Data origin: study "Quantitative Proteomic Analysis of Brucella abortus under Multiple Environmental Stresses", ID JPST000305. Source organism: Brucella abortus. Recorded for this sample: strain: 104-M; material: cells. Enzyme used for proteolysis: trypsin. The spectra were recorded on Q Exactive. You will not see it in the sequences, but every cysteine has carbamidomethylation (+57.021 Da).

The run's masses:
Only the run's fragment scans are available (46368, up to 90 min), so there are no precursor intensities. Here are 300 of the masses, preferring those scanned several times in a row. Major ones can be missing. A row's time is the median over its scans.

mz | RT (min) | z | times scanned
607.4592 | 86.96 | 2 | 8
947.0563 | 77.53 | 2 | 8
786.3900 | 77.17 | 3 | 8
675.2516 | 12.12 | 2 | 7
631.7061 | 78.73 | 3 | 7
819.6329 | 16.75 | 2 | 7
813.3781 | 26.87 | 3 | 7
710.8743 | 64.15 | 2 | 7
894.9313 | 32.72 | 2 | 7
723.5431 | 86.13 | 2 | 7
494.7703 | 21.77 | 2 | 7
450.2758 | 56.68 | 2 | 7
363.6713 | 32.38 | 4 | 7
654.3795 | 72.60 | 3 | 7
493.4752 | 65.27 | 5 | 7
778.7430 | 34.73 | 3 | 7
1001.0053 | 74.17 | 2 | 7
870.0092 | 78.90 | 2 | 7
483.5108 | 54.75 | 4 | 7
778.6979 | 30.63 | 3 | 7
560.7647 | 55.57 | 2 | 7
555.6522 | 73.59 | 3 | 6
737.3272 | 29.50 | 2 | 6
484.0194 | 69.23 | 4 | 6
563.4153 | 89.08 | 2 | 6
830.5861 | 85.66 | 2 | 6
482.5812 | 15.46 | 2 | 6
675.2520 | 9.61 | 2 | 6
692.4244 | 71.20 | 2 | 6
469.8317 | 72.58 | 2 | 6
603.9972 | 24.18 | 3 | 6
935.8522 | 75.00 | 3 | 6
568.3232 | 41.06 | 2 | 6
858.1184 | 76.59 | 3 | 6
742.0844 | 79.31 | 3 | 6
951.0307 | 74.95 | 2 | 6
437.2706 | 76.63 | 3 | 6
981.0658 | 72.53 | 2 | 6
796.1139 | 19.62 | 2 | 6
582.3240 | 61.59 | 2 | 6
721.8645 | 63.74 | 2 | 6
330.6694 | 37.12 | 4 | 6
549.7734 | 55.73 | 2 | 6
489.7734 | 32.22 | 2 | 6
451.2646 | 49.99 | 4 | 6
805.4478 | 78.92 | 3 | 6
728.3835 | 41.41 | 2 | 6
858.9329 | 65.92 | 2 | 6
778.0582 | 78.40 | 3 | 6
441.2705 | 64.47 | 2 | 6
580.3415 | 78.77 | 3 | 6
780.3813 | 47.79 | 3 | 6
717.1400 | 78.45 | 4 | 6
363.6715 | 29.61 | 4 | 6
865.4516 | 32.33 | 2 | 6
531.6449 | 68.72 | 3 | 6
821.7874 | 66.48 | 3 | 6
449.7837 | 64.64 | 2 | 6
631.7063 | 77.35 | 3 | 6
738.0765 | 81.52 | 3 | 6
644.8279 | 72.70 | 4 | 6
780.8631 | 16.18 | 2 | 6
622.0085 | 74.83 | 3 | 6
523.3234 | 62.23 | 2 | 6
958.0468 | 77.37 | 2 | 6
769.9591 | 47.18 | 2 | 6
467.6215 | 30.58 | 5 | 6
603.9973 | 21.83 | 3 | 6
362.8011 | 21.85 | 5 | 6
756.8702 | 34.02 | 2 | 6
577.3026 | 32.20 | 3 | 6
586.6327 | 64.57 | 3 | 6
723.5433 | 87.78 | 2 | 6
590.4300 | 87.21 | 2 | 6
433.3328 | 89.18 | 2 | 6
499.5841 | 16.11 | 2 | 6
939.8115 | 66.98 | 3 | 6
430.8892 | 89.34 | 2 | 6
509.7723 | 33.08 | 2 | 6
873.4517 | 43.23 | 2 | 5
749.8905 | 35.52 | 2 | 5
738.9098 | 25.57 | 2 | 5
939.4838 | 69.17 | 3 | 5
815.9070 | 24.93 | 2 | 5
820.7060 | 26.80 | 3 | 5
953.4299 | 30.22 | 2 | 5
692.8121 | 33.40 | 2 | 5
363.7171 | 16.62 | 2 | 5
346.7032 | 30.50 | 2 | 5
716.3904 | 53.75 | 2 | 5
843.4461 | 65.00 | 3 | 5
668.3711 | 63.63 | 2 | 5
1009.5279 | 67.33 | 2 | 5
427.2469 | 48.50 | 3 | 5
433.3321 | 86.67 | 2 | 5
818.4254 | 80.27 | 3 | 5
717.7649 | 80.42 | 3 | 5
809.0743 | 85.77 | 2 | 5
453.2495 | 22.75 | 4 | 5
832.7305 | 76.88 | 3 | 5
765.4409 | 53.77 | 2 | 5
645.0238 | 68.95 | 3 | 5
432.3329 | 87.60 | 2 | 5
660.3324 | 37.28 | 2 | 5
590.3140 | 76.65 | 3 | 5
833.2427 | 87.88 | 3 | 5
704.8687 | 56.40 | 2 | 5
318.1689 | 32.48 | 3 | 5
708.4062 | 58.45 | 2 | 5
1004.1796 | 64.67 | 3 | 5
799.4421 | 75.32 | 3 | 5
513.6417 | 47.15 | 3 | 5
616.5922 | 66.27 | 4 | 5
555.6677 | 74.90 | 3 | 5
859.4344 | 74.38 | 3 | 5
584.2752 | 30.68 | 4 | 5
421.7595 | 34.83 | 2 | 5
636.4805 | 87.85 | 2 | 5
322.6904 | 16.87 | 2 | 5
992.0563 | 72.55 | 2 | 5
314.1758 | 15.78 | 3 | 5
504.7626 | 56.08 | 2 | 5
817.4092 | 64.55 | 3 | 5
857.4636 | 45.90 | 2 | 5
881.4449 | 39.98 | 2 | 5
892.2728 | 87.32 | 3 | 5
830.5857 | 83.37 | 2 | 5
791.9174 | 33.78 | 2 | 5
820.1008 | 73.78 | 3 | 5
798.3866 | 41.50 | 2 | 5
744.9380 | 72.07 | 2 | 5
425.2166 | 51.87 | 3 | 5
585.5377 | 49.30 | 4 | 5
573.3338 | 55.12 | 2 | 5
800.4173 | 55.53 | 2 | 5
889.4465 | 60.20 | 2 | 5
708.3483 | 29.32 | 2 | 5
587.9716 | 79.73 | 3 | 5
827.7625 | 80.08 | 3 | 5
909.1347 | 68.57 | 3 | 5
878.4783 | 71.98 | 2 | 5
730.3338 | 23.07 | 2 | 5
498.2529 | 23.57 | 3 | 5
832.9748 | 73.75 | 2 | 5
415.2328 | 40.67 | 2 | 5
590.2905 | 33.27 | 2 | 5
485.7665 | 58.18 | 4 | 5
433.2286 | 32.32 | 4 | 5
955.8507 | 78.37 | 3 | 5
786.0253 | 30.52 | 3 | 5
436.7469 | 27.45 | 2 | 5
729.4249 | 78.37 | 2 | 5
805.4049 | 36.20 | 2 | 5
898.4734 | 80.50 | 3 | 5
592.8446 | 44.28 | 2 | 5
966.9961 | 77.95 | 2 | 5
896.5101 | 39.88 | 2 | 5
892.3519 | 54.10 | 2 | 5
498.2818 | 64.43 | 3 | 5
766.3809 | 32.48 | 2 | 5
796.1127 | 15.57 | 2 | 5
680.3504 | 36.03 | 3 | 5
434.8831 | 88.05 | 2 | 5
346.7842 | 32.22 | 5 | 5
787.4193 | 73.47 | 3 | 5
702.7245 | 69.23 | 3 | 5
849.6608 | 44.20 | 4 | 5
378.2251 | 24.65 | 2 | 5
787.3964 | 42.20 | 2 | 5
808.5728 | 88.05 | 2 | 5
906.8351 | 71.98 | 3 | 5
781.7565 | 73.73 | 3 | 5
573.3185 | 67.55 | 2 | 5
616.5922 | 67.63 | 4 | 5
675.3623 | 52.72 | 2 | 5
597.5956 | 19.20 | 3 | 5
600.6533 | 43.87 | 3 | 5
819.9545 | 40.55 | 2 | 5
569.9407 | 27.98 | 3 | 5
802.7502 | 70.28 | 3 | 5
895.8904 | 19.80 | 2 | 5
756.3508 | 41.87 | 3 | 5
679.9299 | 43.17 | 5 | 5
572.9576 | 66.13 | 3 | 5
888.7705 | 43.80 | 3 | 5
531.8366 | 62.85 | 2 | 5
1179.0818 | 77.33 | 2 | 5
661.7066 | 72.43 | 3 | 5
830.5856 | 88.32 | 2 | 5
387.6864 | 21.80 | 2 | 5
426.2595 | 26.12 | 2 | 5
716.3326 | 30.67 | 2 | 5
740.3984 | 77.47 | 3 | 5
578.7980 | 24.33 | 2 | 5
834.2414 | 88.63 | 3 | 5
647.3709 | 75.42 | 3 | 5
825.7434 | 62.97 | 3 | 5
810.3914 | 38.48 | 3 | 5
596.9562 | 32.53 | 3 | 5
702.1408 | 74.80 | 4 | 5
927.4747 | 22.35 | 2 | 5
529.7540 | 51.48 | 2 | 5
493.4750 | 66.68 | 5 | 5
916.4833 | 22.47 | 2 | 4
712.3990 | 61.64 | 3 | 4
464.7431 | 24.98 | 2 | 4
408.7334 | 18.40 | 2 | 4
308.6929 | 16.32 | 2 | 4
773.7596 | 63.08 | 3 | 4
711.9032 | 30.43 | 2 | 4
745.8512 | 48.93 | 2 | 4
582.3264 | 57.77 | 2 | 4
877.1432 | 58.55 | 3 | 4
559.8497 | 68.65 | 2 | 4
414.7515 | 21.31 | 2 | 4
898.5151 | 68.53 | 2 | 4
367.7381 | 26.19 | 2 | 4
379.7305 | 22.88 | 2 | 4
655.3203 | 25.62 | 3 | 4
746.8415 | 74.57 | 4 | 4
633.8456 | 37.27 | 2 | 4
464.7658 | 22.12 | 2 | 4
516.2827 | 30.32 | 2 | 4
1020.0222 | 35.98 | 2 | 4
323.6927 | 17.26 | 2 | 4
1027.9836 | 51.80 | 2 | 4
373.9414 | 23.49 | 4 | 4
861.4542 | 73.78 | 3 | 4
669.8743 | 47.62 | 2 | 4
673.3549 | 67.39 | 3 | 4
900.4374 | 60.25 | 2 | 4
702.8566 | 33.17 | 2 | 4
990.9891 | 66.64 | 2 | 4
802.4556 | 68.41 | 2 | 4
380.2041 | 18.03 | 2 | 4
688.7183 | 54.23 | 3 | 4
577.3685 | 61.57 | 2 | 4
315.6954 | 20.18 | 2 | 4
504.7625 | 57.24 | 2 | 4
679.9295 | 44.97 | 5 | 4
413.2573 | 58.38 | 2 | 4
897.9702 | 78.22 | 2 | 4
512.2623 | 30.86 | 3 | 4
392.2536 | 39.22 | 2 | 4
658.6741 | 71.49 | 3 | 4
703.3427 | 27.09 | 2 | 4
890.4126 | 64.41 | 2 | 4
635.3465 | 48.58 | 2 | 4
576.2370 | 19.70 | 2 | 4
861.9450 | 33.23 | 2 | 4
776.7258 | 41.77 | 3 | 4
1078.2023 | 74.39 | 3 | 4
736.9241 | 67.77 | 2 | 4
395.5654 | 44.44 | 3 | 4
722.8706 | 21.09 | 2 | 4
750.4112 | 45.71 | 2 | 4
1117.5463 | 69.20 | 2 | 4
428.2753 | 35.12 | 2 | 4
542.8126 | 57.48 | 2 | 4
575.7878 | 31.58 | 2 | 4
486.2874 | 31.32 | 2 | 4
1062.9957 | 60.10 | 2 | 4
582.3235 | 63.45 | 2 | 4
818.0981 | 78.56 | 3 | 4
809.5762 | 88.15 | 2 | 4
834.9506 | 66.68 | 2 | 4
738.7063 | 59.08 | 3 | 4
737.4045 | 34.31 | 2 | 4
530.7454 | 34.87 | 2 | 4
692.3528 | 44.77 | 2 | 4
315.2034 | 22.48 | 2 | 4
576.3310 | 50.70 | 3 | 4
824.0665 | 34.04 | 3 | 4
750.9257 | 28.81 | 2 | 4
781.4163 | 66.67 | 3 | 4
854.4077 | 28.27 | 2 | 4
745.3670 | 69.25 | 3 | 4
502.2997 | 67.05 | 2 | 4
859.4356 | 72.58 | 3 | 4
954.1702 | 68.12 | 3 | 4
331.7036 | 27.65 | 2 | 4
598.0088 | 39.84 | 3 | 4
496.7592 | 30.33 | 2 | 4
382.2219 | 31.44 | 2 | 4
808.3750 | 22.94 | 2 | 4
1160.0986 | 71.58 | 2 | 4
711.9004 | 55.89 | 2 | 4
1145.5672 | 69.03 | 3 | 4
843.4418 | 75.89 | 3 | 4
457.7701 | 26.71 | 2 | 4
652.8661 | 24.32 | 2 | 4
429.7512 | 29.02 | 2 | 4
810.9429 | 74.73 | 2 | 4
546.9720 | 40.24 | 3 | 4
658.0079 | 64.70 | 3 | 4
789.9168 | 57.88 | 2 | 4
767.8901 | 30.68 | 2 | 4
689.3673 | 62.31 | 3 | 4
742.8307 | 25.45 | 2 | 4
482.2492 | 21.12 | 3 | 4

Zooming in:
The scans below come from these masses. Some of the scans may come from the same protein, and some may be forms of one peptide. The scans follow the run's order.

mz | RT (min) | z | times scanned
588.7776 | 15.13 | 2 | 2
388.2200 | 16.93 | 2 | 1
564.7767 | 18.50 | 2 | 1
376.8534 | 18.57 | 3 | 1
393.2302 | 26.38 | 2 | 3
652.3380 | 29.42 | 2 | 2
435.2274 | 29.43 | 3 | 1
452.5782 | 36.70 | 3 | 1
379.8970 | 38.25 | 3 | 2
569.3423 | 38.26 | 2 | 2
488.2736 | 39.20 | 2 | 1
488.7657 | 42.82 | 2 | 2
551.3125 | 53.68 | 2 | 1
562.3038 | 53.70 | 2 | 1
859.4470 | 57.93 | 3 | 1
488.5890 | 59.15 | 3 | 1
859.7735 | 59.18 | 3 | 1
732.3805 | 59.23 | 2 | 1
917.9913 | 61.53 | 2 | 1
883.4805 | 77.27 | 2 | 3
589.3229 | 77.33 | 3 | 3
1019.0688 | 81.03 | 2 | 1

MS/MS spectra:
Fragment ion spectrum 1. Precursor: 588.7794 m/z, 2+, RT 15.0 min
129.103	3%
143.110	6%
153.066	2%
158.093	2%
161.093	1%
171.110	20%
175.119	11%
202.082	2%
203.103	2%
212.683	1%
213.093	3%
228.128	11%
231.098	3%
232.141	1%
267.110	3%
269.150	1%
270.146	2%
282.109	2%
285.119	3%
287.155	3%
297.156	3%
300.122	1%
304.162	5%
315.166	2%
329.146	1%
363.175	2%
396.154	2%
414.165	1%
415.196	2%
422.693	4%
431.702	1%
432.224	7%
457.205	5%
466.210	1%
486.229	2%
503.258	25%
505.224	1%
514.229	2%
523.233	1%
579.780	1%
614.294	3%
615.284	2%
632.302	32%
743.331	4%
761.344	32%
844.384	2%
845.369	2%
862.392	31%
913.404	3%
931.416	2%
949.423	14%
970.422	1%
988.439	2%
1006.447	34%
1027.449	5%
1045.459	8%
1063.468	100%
Suggested sequence: IGGSTEEAQER 99%
Source protein: D-3-phosphoglycerate dehydrogenase (serA-2, Q577L4)
Ions assigned: {"1063.468": "y10", "1006.447": "y9", "761.344": "y6", "632.302": "y5", "862.392": "y7", "503.258": "y4", "949.423": "y8", "175.119": "y1", "1045.459": "y10-H2O", "432.224": "y3", "304.162": "y2", "422.693": "y7-H2O++", "743.331": "y6-H2O", "297.156": "b4-H2O", "614.294": "y5-H2O", "231.098": "int. TE", "988.439": "y9-H2O", "202.082": "int. GGS", "315.166": "b4", "415.196": "y3-NH3", "158.093": "y1-NH3", "845.369": "y7-NH3", "203.103": "int. TE-CO", "844.384": "y7-H2O", "486.229": "y4-NH3", "931.416": "y8-H2O", "466.210": "y8-H2O++", "329.146": "int. EAQ", "523.233": "y10-H2O++", "579.780": "precursor-H2O++", "431.702": "y7++"}

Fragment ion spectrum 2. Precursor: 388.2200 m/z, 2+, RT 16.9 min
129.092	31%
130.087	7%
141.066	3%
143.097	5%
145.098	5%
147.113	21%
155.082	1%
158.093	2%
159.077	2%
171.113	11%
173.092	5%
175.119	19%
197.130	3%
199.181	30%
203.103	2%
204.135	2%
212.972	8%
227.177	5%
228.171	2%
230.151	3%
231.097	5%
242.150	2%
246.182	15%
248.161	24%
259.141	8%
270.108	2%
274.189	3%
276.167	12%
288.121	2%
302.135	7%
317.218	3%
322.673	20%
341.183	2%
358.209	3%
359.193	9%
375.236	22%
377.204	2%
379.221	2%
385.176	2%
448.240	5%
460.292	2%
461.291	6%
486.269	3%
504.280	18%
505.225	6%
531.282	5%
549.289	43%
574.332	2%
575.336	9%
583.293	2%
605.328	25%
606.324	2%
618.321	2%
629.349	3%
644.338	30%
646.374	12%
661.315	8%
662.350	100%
Suggested sequence: IGTEVTR 99%
Source protein: D-3-phosphoglycerate dehydrogenase (serA-2, Q577L4)
Ions assigned: {"662.350": "y6", "644.338": "y6-H2O", "605.328": "y5", "375.236": "y3", "322.673": "y6-H2O++", "175.119": "y1", "504.280": "y4", "276.167": "y2", "171.113": "b2", "259.141": "y2-NH3", "231.097": "int. TE", "358.209": "y3-NH3", "486.269": "y4-H2O", "141.066": "int. GT-H2O", "203.103": "int. TE-CO", "159.077": "int. GT", "158.093": "y1-NH3", "270.108": "int. GTE-H2O", "288.121": "int. GTE"}
Probably mixed in: IITAETK, 2+, precursor 388.23. Ions: y1 147.113, b2 227.177, y2 248.161, y3 377.204, y4 448.240, y5 549.289, b6 629.349

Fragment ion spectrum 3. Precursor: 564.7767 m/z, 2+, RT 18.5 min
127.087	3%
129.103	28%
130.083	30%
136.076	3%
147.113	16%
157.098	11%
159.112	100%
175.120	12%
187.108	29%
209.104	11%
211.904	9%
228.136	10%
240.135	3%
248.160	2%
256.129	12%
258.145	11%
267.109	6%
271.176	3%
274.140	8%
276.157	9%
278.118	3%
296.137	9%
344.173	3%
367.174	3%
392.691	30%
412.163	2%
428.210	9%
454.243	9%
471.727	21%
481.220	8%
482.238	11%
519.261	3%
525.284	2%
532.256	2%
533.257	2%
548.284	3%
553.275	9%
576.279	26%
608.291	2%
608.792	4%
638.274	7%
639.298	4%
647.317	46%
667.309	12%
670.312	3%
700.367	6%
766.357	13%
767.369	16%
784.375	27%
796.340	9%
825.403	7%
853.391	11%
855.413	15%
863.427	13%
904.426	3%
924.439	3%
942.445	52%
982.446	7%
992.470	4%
Suggested sequence: SVSAHAGGWEK 99%
Source protein: D-3-phosphoglycerate dehydrogenase (serA-2, Q577L4)
Ions assigned: {"159.112": "a2", "942.445": "y9", "647.317": "y6", "392.691": "y7++", "187.108": "b2", "129.103": "y1-H2O", "784.375": "y7", "576.279": "y5", "471.727": "y9++", "147.113": "y1", "855.413": "y8", "256.129": "b3-H2O", "853.391": "b9", "258.145": "y2-H2O", "482.238": "b5", "209.104": "int. AH", "296.137": "int. SAH", "428.210": "y8++", "276.157": "y2", "454.243": "a5", "553.275": "b6", "274.140": "b3", "825.403": "a9", "982.446": "b10", "519.261": "y4", "924.439": "y9-H2O", "367.174": "int. SAHA"}

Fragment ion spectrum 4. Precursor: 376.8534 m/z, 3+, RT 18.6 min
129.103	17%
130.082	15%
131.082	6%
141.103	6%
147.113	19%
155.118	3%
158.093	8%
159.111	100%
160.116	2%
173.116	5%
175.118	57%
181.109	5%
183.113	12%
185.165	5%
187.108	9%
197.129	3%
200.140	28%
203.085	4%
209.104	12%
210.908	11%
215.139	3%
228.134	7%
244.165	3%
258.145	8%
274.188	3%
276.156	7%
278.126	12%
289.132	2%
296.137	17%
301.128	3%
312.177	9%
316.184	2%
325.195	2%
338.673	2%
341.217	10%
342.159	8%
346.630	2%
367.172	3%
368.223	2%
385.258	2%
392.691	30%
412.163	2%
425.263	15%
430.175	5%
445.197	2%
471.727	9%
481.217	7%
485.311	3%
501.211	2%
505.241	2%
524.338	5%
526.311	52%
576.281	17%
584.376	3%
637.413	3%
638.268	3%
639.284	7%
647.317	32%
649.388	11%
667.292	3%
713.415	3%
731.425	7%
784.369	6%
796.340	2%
The same neutral mass as scan 3, in a different charge state and at about the same time. The peaks in common include scan 3's b2, y1, y2, y5, y6, y7, y7++ and y9++.
Suggested sequence: SVSAHAGGWEK 99%
Source protein: D-3-phosphoglycerate dehydrogenase (serA-2, Q577L4)
Ions assigned: {"159.111": "a2", "647.317": "y6", "392.691": "y7++", "147.113": "y1", "296.137": "int. SAH", "576.281": "y5", "129.103": "y1-H2O", "278.126": "int. SAH-H2O", "471.727": "y9++", "187.108": "b2", "258.145": "y2-H2O", "276.156": "y2", "784.369": "y7", "430.175": "int. GGWE", "301.128": "int. GGW", "367.172": "int. SAHA", "160.116": "a2 iso1"}

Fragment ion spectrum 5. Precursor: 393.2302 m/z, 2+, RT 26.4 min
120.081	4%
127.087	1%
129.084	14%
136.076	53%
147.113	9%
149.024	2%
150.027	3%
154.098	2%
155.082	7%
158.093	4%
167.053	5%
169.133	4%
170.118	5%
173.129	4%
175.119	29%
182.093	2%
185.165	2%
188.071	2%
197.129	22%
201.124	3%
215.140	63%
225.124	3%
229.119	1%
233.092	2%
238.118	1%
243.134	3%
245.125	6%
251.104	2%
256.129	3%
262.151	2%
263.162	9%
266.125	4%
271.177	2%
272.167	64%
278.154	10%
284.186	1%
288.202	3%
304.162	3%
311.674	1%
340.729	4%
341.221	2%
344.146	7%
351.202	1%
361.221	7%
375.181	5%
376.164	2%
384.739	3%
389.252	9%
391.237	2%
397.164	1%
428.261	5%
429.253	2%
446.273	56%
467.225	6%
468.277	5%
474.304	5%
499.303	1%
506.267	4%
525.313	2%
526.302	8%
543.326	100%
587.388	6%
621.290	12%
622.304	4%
Suggested sequence: EIPGTIR 90%
Source protein: D-3-phosphoglycerate dehydrogenase (serA-2, Q577L4)
Ions assigned: {"543.326": "y5", "272.167": "y5++", "215.140": "a2", "446.273": "y4", "175.119": "y1", "263.162": "y5-H2O++", "389.252": "y3", "526.302": "y5-NH3", "155.082": "int. PG", "428.261": "y4-H2O", "158.093": "y1-NH3", "256.129": "int. PGT", "243.134": "b2", "225.124": "b2-H2O", "288.202": "y2", "525.313": "y5-H2O", "271.177": "y2-NH3", "127.087": "int. PG-CO", "238.118": "int. PGT-H2O"}

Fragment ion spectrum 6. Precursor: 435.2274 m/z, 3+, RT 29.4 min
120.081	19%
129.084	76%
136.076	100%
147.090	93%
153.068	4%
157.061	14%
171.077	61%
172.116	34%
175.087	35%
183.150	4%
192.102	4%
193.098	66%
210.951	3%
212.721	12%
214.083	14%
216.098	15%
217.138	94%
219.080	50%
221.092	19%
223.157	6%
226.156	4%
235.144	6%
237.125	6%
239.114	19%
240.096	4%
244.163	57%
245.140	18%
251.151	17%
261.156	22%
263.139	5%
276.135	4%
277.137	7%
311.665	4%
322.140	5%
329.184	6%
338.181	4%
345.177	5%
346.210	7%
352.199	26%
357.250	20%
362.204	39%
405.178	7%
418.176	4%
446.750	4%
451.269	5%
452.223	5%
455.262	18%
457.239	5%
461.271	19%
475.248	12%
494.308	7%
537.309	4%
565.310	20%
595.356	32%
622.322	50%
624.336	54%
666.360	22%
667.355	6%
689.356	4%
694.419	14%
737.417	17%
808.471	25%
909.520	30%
Suggested sequence: SSGYTNVTHLPK 99%
Source protein: D-3-phosphoglycerate dehydrogenase (serA-2, Q577L4)
Ions assigned: {"136.076": "immonium Y", "244.163": "y2", "595.356": "y5", "909.520": "y8", "352.199": "int. THL", "808.471": "y7", "565.310": "y10++", "357.250": "y3", "455.262": "y8++", "694.419": "y6", "214.083": "b3-H2O", "157.061": "b2-H2O", "494.308": "y4", "452.223": "int. NVTH", "322.140": "int. GYT", "451.269": "int. VTHL", "338.181": "int. VTH", "446.750": "y8-NH3++", "226.156": "y2-H2O"}

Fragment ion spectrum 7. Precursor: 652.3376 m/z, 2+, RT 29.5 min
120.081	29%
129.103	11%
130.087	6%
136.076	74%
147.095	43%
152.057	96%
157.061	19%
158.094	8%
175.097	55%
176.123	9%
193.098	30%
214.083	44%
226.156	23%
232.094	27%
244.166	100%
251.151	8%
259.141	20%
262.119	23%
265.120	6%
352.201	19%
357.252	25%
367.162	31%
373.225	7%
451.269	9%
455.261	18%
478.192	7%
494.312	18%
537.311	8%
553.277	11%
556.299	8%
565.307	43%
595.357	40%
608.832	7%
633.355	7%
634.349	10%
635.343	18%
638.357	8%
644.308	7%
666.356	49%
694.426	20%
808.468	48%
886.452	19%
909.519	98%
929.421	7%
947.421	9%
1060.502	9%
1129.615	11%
Same neutral mass as scan 6, at another charge and at about the same time. The peaks in common include scan 6's y3, y4, y5, y6, y7, y8, y8++ and y10++.
Suggested sequence: SSGYTNVTHLPK 99%
Source protein: D-3-phosphoglycerate dehydrogenase (serA-2, Q577L4)
Ions assigned: {"244.166": "y2", "909.519": "y8", "136.076": "immonium Y", "808.468": "y7", "214.083": "b3-H2O", "565.307": "y10++", "595.357": "y5", "232.094": "b3", "357.252": "y3", "226.156": "y2-H2O", "694.426": "y6", "157.061": "b2-H2O", "352.201": "int. THL", "455.261": "y8++", "494.312": "y4", "129.103": "y1-H2O", "1129.615": "y10", "1060.502": "b10", "947.421": "b9", "451.269": "int. VTHL", "251.151": "int. HL", "556.299": "y10-H2O++", "929.421": "b9-H2O", "478.192": "b5-H2O", "130.087": "y1-NH3", "265.120": "int. YT"}

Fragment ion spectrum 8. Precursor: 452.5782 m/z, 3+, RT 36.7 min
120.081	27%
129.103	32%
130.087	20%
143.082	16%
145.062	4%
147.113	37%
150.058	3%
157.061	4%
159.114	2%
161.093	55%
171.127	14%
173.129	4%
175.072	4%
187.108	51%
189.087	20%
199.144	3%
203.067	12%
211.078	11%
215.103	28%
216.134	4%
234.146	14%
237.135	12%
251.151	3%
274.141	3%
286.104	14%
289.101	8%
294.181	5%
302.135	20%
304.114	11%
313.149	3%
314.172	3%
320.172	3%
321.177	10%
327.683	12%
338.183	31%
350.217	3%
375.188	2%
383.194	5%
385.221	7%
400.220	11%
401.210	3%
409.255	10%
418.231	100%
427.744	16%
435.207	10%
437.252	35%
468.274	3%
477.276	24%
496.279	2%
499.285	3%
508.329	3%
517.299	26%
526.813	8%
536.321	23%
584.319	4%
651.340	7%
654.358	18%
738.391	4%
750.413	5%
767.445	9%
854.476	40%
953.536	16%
Suggested sequence: TSDVVSLHVPSSK 99%
Source protein: D-3-phosphoglycerate dehydrogenase (serA-2, Q577L4)
Ions assigned: {"418.231": "y4", "161.093": "y3++", "187.108": "int. VS", "854.476": "y8", "147.113": "y1", "437.252": "int. VSLH", "129.103": "y1-H2O", "338.183": "int. SLH", "215.103": "int. DV", "517.299": "y5", "477.276": "y9++", "302.135": "int. SDV", "130.087": "y1-NH3", "189.087": "b2", "654.358": "y6", "427.744": "y8++", "953.536": "y9", "234.146": "y2", "286.104": "b3-H2O", "203.067": "int. SD", "237.135": "int. HV", "327.683": "y6++", "304.114": "b3", "400.220": "y4-H2O", "321.177": "y3", "767.445": "y7", "526.813": "y10++", "750.413": "y7-NH3", "584.319": "y11++", "157.061": "int. SS-H2O", "216.134": "y2-H2O", "175.072": "int. SS", "320.172": "int. SLH-H2O", "401.210": "y4-NH3", "199.144": "int. VV", "499.285": "y5-H2O", "468.274": "y9-H2O++", "314.172": "int. DVV", "251.151": "int. LH", "350.217": "int. LHV", "159.114": "int. VS-CO"}

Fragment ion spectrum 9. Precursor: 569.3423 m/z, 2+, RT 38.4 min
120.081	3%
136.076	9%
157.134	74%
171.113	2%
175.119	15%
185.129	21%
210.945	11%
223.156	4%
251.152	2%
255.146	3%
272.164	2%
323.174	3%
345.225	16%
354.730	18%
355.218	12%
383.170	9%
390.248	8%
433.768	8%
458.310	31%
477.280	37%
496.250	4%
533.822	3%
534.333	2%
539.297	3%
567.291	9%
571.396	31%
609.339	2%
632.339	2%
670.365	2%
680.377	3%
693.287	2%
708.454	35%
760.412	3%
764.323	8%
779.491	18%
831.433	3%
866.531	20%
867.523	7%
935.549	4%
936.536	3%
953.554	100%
Suggested sequence: AISSAHIIGIR 99%
Source protein: D-3-phosphoglycerate dehydrogenase (serA-2, Q577L4)
Ions assigned: {"953.554": "y9", "157.134": "a2", "477.280": "y9++", "708.454": "y6", "458.310": "y4", "571.396": "y5", "185.129": "b2", "866.531": "y8", "779.491": "y7", "354.730": "y6++", "345.225": "y3", "175.119": "y1", "383.170": "int. SSAH", "567.291": "b6", "433.768": "y8++", "390.248": "y7++", "935.549": "y9-H2O", "223.156": "int. HI-CO", "936.536": "y9-NH3", "539.297": "a6", "680.377": "b7", "533.822": "y10++", "272.164": "b3", "251.152": "int. HI", "171.113": "int. IG"}
Probably mixed in: KSTPFAAQIAAEDCAK, 3+, precursor 569.95. Ions: b6 632.339, y6 693.287, y7 764.323, b8 831.433

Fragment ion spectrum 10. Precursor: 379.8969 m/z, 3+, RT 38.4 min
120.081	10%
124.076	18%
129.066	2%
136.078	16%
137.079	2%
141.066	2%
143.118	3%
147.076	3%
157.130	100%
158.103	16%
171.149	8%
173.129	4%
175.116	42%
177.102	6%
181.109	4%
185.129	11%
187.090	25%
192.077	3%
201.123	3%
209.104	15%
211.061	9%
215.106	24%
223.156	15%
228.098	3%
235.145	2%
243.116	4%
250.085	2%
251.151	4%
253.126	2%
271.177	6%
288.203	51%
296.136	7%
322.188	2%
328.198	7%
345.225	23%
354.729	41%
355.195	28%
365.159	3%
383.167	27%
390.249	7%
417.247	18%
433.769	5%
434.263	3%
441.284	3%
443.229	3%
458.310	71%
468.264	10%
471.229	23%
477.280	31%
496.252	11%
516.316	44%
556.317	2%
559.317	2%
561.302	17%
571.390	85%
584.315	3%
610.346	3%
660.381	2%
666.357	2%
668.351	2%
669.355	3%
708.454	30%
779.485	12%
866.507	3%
The same neutral mass as scan 9, at another charge and at about the same time. Shared peaks include that scan's y4, y5, y6, y6++, y7, y7++, y8++ and y9++.
Suggested sequence: AISSAHIIGIR 99%
Source protein: D-3-phosphoglycerate dehydrogenase (serA-2, Q577L4)
Ions assigned: {"571.390": "y5", "458.310": "y4", "288.203": "y2", "175.116": "y1", "354.729": "y6++", "477.280": "y9++", "708.454": "y6", "383.167": "int. SSAH", "345.225": "y3", "223.156": "int. HI-CO", "209.104": "int. AH", "779.485": "y7", "185.129": "b2", "296.136": "int. SAH", "328.198": "y3-NH3", "390.249": "y7++", "271.177": "y2-NH3", "433.769": "y8++", "173.129": "int. IS-CO", "181.109": "int. AH-CO", "251.151": "int. HI", "441.284": "y4-NH3", "201.123": "int. IS", "322.188": "int. AHI"}

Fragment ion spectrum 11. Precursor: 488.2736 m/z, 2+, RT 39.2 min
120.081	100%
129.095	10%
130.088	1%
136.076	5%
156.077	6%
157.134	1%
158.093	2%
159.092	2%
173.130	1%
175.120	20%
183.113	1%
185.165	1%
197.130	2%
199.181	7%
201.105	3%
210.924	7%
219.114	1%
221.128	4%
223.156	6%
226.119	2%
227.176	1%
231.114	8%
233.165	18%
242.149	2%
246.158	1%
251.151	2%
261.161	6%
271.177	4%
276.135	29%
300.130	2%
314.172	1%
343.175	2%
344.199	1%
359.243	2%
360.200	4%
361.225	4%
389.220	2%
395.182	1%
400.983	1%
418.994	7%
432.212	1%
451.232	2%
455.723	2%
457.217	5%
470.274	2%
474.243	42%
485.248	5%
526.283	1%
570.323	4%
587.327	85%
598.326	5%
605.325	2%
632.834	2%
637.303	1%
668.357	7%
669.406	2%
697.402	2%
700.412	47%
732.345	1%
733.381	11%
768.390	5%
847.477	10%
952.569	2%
Suggested sequence: GAFLINNAR 99%
Source protein: D-3-phosphoglycerate dehydrogenase (serA-2, Q577L4)
Ions assigned: {"120.081": "immonium F", "587.327": "y5", "700.412": "y6", "474.243": "y4", "276.135": "b3", "175.120": "y1", "233.165": "int. FL-CO", "847.477": "y7", "199.181": "int. LI-CO", "261.161": "int. FL", "457.217": "y4-NH3", "361.225": "a4", "360.200": "y3", "343.175": "y3-NH3", "389.220": "b4", "158.093": "y1-NH3", "300.130": "int. NNA", "246.158": "y2", "227.176": "int. LI", "219.114": "int. AF"}

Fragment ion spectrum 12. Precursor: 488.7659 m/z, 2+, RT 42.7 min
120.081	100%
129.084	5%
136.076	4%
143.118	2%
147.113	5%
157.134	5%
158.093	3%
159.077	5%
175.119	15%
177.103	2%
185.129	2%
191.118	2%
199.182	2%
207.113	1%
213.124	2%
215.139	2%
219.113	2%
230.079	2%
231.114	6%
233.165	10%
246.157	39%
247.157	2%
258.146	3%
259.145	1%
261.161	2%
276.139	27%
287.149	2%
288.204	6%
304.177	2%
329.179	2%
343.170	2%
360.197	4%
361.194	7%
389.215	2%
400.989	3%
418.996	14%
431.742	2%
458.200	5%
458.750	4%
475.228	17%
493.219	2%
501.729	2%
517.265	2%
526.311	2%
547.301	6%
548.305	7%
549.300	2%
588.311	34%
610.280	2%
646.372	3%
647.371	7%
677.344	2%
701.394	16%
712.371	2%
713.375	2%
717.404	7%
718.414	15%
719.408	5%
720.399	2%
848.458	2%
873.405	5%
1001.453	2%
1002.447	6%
Relative to scan 11, the neutral mass is about 0.98 Da heavier. The peaks in common include scan 11's b3, b4, y1, y2 and y3. Moved by the same mass: scan 11's y4 to 475.228, y5 to 588.311, y6 to 701.394, y7 to 848.458.
Suggested sequence: GAFLIN(deam)NAR 75%; or GAFLINN(deam)AR 25%
The peaks do not settle the modification site.
Source protein: D-3-phosphoglycerate dehydrogenase (serA-2, Q577L4)
Ions assigned, taking the likeliest candidate: {"120.081": "immonium F", "246.157": "y2", "588.311": "y5", "276.139": "b3", "475.228": "y4", "701.394": "y6", "175.119": "y1", "233.165": "int. FL-CO", "458.200": "y4-NH3", "360.197": "y3", "158.093": "y1-NH3", "230.079": "int. N(deam)N", "261.161": "int. FL", "848.458": "y7", "191.118": "int. AF-CO", "389.215": "b4", "219.113": "int. AF", "343.170": "y3-NH3"}

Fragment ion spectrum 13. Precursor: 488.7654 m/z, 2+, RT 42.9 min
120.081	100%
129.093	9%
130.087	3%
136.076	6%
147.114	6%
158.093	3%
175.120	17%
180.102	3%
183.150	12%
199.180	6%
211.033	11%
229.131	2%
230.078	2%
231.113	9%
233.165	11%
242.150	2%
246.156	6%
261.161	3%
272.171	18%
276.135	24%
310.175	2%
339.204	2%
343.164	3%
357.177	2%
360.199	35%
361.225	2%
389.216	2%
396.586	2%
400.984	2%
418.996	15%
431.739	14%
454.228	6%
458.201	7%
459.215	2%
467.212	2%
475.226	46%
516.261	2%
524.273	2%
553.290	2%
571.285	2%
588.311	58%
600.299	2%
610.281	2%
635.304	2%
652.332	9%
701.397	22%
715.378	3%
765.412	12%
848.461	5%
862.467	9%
Compared with scan 11, this peptide measures about 0.98 Da heavier. The peaks in common include scan 11's b3, b4, y1, y2 and y3. Shifted by that mass: scan 11's y4 to 475.226, y5 to 588.311, y6 to 701.397, y7 to 848.461.
Suggested sequence: GAFLIN(deam)NAR 95%
Source protein: D-3-phosphoglycerate dehydrogenase (serA-2, Q577L4)
Ions assigned: {"120.081": "immonium F", "588.311": "y5", "475.226": "y4", "360.199": "y3", "276.135": "b3", "701.397": "y6", "175.120": "y1", "233.165": "int. FL-CO", "458.201": "y4-NH3", "246.156": "y2", "848.461": "y7", "261.161": "int. FL", "343.164": "int. IN(deam)N", "158.093": "y1-NH3", "230.078": "int. N(deam)N", "571.285": "y5-NH3", "229.131": "y2-NH3", "600.299": "b6-NH3", "361.225": "a4", "389.216": "b4"}

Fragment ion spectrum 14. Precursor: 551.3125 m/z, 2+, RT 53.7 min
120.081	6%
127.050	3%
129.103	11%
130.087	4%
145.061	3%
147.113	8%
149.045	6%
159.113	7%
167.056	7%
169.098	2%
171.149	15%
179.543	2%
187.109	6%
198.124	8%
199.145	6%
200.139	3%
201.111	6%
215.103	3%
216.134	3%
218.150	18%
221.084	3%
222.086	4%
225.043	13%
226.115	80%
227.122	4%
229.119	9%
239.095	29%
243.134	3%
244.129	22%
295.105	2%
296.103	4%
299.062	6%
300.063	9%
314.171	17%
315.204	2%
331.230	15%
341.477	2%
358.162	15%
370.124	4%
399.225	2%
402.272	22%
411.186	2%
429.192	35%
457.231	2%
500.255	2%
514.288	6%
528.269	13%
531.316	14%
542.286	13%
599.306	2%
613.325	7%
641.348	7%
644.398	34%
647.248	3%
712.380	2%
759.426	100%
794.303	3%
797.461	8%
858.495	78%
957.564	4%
Suggested sequence: GSVVDLEALAK 99%
Source protein: D-3-phosphoglycerate dehydrogenase (serA-2, Q577L4)
Ions assigned: {"759.426": "y7", "858.495": "y8", "644.398": "y6", "402.272": "y4", "244.129": "b3", "218.150": "y2", "314.171": "int. VVD", "358.162": "int. DLE", "171.149": "int. VV-CO", "531.316": "y5", "129.103": "y1-H2O", "229.119": "int. DL", "147.113": "y1", "159.113": "int. SV-CO", "514.288": "y5-NH3", "199.145": "int. VV", "187.109": "int. SV", "130.087": "y1-NH3", "957.564": "y9", "215.103": "int. VD", "145.061": "b2", "200.139": "y2-H2O", "127.050": "b2-H2O", "243.134": "int. LE", "216.134": "a3", "169.098": "int. SV-H2O", "457.231": "int. VDLE"}

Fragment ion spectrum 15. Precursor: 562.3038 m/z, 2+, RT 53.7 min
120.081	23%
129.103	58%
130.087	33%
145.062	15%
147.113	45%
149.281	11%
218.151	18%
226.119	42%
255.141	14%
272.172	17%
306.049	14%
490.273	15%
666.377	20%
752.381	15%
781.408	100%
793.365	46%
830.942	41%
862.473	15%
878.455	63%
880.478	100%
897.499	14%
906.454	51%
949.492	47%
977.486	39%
Against scan 14, the neutral mass is about 21.98 Da heavier. Recurring here: that scan's b2, y1 and y2. Moved by the same mass: scan 14's y6 to 666.377, y7 to 781.408, y8 to 880.478.
Suggested sequence: GSVVDLEALAK plus a sodium ion in place of a proton (+21.982 Da), site not determined 90%
Source protein: D-3-phosphoglycerate dehydrogenase (serA-2, Q577L4)
Ions assigned: {"880.478": "y8", "781.408": "y7", "878.455": "a9", "129.103": "y1-H2O", "906.454": "b9", "949.492": "a10", "793.365": "b8", "147.113": "y1", "226.119": "b3-H2O", "977.486": "b10", "130.087": "y1-NH3", "666.377": "y6", "218.151": "y2", "862.473": "y8-H2O", "490.273": "y9++", "145.062": "b2"}

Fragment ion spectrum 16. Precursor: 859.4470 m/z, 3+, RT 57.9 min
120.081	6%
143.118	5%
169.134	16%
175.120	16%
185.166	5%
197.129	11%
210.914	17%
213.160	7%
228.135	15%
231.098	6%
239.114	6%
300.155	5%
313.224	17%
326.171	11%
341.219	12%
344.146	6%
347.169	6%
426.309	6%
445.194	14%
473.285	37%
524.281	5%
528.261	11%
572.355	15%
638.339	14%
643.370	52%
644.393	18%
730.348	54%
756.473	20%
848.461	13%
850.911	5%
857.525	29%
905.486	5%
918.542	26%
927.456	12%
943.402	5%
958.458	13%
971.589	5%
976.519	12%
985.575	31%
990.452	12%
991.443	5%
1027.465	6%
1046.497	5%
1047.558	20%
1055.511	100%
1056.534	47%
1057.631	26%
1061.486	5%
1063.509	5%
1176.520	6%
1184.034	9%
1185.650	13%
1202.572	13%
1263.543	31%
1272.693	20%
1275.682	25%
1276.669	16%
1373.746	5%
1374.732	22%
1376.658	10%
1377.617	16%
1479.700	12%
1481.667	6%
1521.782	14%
Suggested sequence: VLQEGHLAGAAIDVFPVEPASNGER 99%
Source protein: D-3-phosphoglycerate dehydrogenase (serA-2, Q577L4)
Ions assigned: {"1055.511": "y10", "730.348": "y7", "1275.682": "b13", "1374.732": "b14", "1047.558": "b11", "313.224": "a3", "175.120": "y1", "638.339": "b13++", "958.458": "y9", "1202.572": "y11", "848.461": "b8", "976.519": "b10", "341.219": "b3", "326.171": "int. PVE", "528.261": "y10++", "213.160": "b2", "120.081": "immonium F", "185.166": "a2", "905.486": "b9", "524.281": "b11++", "300.155": "int. AID"}

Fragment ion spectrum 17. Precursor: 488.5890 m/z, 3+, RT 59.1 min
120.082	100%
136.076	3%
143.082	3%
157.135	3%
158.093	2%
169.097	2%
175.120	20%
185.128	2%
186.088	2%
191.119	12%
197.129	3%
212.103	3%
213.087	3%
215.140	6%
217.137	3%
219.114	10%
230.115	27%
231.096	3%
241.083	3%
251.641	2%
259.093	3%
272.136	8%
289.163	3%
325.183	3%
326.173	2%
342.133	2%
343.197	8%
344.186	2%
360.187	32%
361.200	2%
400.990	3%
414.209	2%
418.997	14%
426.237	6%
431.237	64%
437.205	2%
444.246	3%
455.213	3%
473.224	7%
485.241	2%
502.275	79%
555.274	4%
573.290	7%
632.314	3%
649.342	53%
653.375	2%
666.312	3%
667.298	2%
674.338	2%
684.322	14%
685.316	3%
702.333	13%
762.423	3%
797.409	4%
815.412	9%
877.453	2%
Suggested sequence: TQLTEEIFAAANR 99%
Source protein: D-3-phosphoglycerate dehydrogenase (serA-2, Q577L4)
Ions assigned: {"120.082": "immonium F", "502.275": "y5", "431.237": "y4", "649.342": "y6", "230.115": "b2", "175.120": "y1", "684.322": "b6-H2O", "702.333": "b6", "191.119": "int. FA-CO", "219.114": "int. FA", "815.412": "b7", "272.136": "y2-NH3", "343.197": "b3", "473.224": "int. LTEE", "573.290": "b5", "215.140": "int. LT", "426.237": "b4-H2O", "797.409": "b7-H2O", "555.274": "b5-H2O", "212.103": "b2-H2O", "231.096": "int. TE", "444.246": "b4", "241.083": "int. EE-H2O", "259.093": "int. EE", "762.423": "y7", "632.314": "y6-NH3", "289.163": "y2", "197.129": "int. LT-H2O", "213.087": "b2-NH3", "143.082": "int. AA", "414.209": "y4-NH3", "326.173": "b3-NH3", "186.088": "int. AN", "674.338": "a6", "251.641": "y5++", "158.093": "y1-NH3"}

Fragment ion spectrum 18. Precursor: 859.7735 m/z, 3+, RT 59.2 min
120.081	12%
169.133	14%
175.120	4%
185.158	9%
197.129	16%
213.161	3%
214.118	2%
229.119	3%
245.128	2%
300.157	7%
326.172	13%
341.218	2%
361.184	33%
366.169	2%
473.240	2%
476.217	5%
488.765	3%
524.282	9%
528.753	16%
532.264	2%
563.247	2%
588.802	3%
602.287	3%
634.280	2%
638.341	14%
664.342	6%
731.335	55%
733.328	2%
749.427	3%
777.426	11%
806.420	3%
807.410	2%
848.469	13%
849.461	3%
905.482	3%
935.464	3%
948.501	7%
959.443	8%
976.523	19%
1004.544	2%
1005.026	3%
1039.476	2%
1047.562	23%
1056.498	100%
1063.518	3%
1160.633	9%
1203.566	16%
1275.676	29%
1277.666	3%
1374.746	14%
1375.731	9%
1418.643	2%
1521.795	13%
Against scan 16, the neutral mass is about 0.98 Da heavier. Recurring here: scan 16's b9, b10, b11, b11++, b13, b13++, b14 and y1. Moved by the same mass, divided by the ion's charge: that scan's y7 to 731.335, y9 to 959.443, y10 to 1056.498, y10++ to 528.753, y11 to 1203.566.
Suggested sequence: VLQEGHLAGAAIDVFPVEPASN(deam)GER 99%
Source protein: D-3-phosphoglycerate dehydrogenase (serA-2, Q577L4)
Ions assigned: {"1056.498": "y10", "731.335": "y7", "361.184": "y3", "1275.676": "b13", "1047.562": "b11", "976.523": "b10", "197.129": "int. PV", "528.753": "y10++", "1203.566": "y11", "1374.746": "b14", "638.341": "b13++", "169.133": "int. PV-CO", "848.469": "b8", "1521.795": "b15", "326.172": "int. PVE", "120.081": "immonium F", "777.426": "b7", "1160.633": "b12", "524.282": "b11++", "959.443": "y9", "300.157": "int. AID", "664.342": "b6", "476.217": "y4", "175.120": "y1", "229.119": "int. ID", "213.161": "b2", "488.765": "b10++", "602.287": "y11++", "905.482": "b9", "473.240": "int. FPVE", "1039.476": "y10-NH3", "245.128": "int. FP", "634.280": "y6", "563.247": "y5", "341.218": "b3", "366.169": "y7++"}

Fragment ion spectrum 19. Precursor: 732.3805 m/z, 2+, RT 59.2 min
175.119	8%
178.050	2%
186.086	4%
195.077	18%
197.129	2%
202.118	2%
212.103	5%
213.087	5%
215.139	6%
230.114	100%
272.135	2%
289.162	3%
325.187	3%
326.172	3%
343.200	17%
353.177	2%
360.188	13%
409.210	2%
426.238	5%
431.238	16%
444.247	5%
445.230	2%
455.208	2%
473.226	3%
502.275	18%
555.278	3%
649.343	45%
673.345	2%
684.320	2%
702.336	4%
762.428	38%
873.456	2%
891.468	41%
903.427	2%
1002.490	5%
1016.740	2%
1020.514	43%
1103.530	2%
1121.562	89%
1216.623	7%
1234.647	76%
Same neutral mass as scan 17, at another charge and at about the same time. Recurring here: scan 17's b4, b6, y1, y2, y4, y5, y6 and y7.
Suggested sequence: TQLTEEIFAAANR 99%
Source protein: D-3-phosphoglycerate dehydrogenase (serA-2, Q577L4)
Ions assigned: {"230.114": "b2", "1121.562": "y10", "1234.647": "y11", "649.343": "y6", "1020.514": "y9", "891.468": "y8", "762.428": "y7", "502.275": "y5", "343.200": "b3", "431.238": "y4", "175.119": "y1", "215.139": "int. LT", "444.247": "b4", "212.103": "b2-H2O", "426.238": "b4-H2O", "213.087": "b2-NH3", "702.336": "b6", "186.086": "int. AN", "473.226": "int. LTEE", "289.162": "y2", "326.172": "b3-NH3", "555.278": "b5-H2O", "325.187": "b3-H2O", "272.135": "y2-NH3", "873.456": "y8-H2O", "684.320": "b6-H2O", "202.118": "a2", "673.345": "y12-NH3++", "197.129": "int. LT-H2O"}

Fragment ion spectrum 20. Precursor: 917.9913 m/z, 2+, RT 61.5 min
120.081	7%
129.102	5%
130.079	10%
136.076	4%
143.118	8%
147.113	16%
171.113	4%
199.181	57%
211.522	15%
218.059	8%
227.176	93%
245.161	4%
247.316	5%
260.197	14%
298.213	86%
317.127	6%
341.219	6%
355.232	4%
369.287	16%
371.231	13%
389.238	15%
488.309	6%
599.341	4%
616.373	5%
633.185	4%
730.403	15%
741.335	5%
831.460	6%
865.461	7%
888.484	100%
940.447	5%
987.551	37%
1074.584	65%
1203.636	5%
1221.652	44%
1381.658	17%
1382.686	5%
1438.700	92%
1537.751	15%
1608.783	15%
Suggested sequence: LIAVGCFSVGTNQVELK 99%
Source protein: D-3-phosphoglycerate dehydrogenase (serA-2, Q577L4)
Ions assigned: {"888.484": "y8", "227.176": "b2", "1438.700": "y13", "298.213": "b3", "1074.584": "y10", "199.181": "a2", "1221.652": "y11", "987.551": "y9", "147.113": "y1", "389.238": "y3", "1537.751": "y14", "730.403": "y6", "260.197": "y2", "371.231": "y3-H2O", "218.059": "int. GC", "143.118": "int. AV-CO", "120.081": "immonium F", "341.219": "int. IAVG", "488.309": "y4", "831.460": "y7", "317.127": "int. VGC", "616.373": "y5", "129.102": "y1-H2O", "1203.636": "y11-H2O", "171.113": "int. AV", "599.341": "y5-NH3"}

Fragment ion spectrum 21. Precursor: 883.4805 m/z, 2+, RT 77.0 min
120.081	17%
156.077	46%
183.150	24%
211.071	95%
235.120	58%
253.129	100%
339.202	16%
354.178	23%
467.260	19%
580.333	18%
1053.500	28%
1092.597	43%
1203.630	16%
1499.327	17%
Suggested sequence: FSTPLQGLENVILTPH 90%
Source protein: D-3-phosphoglycerate dehydrogenase (serA-2, Q577L4)
Ions assigned: {"253.129": "y2", "235.120": "y2-H2O", "156.077": "y1", "1092.597": "y10", "354.178": "y3", "467.260": "y4", "120.081": "immonium F", "1203.630": "y11-NH3", "339.202": "int. PLQ"}

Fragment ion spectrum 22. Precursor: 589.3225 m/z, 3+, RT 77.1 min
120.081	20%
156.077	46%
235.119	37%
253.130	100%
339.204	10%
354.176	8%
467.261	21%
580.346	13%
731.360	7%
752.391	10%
Same neutral mass as scan 21, at another charge and at about the same time. The peaks in common include scan 21's y1, y2, y3 and y4.
Suggested sequence: FSTPLQGLENVILTPH 90%
Source protein: D-3-phosphoglycerate dehydrogenase (serA-2, Q577L4)
Ions assigned: {"253.130": "y2", "156.077": "y1", "235.119": "y2-H2O", "467.261": "y4", "120.081": "immonium F", "580.346": "y5", "339.204": "int. PLQ", "354.176": "y3"}

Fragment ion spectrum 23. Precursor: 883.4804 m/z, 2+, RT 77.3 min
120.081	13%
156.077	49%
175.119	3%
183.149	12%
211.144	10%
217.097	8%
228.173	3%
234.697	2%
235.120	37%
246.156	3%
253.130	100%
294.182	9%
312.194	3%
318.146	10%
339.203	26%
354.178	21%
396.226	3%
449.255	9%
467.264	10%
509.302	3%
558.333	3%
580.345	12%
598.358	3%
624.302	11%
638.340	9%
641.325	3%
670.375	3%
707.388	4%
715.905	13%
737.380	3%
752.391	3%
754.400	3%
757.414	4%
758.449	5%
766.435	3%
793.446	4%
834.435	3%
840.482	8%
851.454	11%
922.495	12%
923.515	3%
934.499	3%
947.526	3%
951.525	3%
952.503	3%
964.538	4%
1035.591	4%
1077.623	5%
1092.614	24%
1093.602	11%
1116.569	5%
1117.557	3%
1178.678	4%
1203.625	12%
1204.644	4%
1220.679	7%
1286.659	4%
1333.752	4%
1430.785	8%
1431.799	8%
The same precursor as scan 21 and at about the same time. Shared peaks include scan 21's y1, y2, y3, y4 and y10.
Suggested sequence: FSTPLQGLENVILTPH 99%
Source protein: D-3-phosphoglycerate dehydrogenase (serA-2, Q577L4)
Ions assigned: {"253.130": "y2", "156.077": "y1", "235.120": "y2-H2O", "339.203": "int. PLQ", "1092.614": "y10", "354.178": "y3", "715.905": "y13++", "120.081": "immonium F", "1203.625": "y11-NH3", "183.149": "int. PL-CO", "922.495": "y8", "580.345": "y5", "318.146": "b3-H2O", "467.264": "y4", "211.144": "int. PL", "294.182": "int. TPL-H2O", "449.255": "y4-H2O", "217.097": "b2-H2O", "1431.799": "y13 iso1", "1430.785": "y13", "1220.679": "y11", "1333.752": "y12", "757.414": "y14-H2O++", "707.388": "y13-NH3++", "1035.591": "y9", "793.446": "y7", "766.435": "y14++", "312.194": "int. TPL", "396.226": "int. PLQG"}

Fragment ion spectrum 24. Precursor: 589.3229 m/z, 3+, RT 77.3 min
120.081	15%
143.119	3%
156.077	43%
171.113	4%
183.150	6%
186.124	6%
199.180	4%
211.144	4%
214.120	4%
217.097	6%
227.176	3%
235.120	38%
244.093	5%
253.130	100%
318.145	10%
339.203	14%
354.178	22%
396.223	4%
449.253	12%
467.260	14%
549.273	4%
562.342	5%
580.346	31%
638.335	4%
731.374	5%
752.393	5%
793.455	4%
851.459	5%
Same neutral mass as scan 21, in a different charge state and at about the same time. Recurring here: that scan's y1, y2, y3 and y4.
Suggested sequence: FSTPLQGLENVILTPH 90%
Source protein: D-3-phosphoglycerate dehydrogenase (serA-2, Q577L4)
Ions assigned: {"253.130": "y2", "156.077": "y1", "235.120": "y2-H2O", "580.346": "y5", "354.178": "y3", "120.081": "immonium F", "339.203": "int. PLQ", "467.260": "y4", "449.253": "y4-H2O", "318.145": "b3-H2O", "217.097": "b2-H2O", "183.150": "int. PL-CO", "186.124": "int. NV-CO", "244.093": "int. EN", "562.342": "y5-H2O", "731.374": "b7", "171.113": "int. GL", "793.455": "y7", "214.120": "int. NV", "211.144": "int. PL", "396.223": "int. PLQG", "199.180": "int. IL-CO", "143.119": "int. GL-CO", "227.176": "int. IL"}

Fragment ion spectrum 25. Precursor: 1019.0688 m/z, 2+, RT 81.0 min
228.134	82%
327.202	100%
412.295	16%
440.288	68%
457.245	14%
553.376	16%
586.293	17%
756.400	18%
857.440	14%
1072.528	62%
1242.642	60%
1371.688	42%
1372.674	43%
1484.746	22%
Suggested sequence: INVLLLEGISQTAVEYFK 99%
Source protein: D-3-phosphoglycerate dehydrogenase (serA-2, Q577L4)
Ions assigned: {"327.202": "b3", "228.134": "b2", "440.288": "b4", "1072.528": "y9", "1242.642": "y11", "1371.688": "y12", "1484.746": "y13", "756.400": "y6", "586.293": "y4", "553.376": "b5", "412.295": "a4", "457.245": "y3", "857.440": "y7"}

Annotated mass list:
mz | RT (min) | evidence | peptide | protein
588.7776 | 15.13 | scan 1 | IGGSTEEAQER | serA-2
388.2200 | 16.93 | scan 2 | IGTEVTR | serA-2
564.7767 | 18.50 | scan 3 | SVSAHAGGWEK | serA-2
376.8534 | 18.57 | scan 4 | SVSAHAGGWEK | serA-2
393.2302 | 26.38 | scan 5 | EIPGTIR | serA-2
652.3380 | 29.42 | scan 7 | SSGYTNVTHLPK | serA-2
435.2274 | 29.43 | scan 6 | SSGYTNVTHLPK | serA-2
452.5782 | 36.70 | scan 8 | TSDVVSLHVPSSK | serA-2
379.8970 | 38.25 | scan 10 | AISSAHIIGIR | serA-2
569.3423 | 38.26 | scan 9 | AISSAHIIGIR | serA-2
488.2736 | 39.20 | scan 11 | GAFLINNAR | serA-2
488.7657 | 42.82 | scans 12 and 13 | GAFLIN(deam)NAR | serA-2
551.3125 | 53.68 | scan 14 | GSVVDLEALAK | serA-2
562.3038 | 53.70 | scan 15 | GSVVDLEALAK, carrying a sodium ion in place of a proton (+21.982 Da) at an undetermined site | serA-2
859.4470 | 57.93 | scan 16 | VLQEGHLAGAAIDVFPVEPASNGER | serA-2
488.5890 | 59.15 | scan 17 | TQLTEEIFAAANR | serA-2
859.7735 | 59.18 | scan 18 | VLQEGHLAGAAIDVFPVEPASN(deam)GER | serA-2
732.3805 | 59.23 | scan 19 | TQLTEEIFAAANR | serA-2
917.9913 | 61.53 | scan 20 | LIAVGCFSVGTNQVELK | serA-2
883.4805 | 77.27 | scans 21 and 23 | FSTPLQGLENVILTPH | serA-2
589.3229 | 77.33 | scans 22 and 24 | FSTPLQGLENVILTPH | serA-2
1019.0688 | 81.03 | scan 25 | INVLLLEGISQTAVEYFK | serA-2

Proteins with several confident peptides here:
- Scans 1, 2, 3, 4, 5, 6, 7, 8, 9, 10, 11, 12, 13, 14, 15, 16, 17, 18, 19, 20, 21, 22, 23, 24 and 25: 14 peptides of D-3-phosphoglycerate dehydrogenase (serA-2, Q577L4). These scans cover residues 12-41, 51-61, 64-93, 132-142, 204-216, 233-311 and 401-407 of its 412 residues.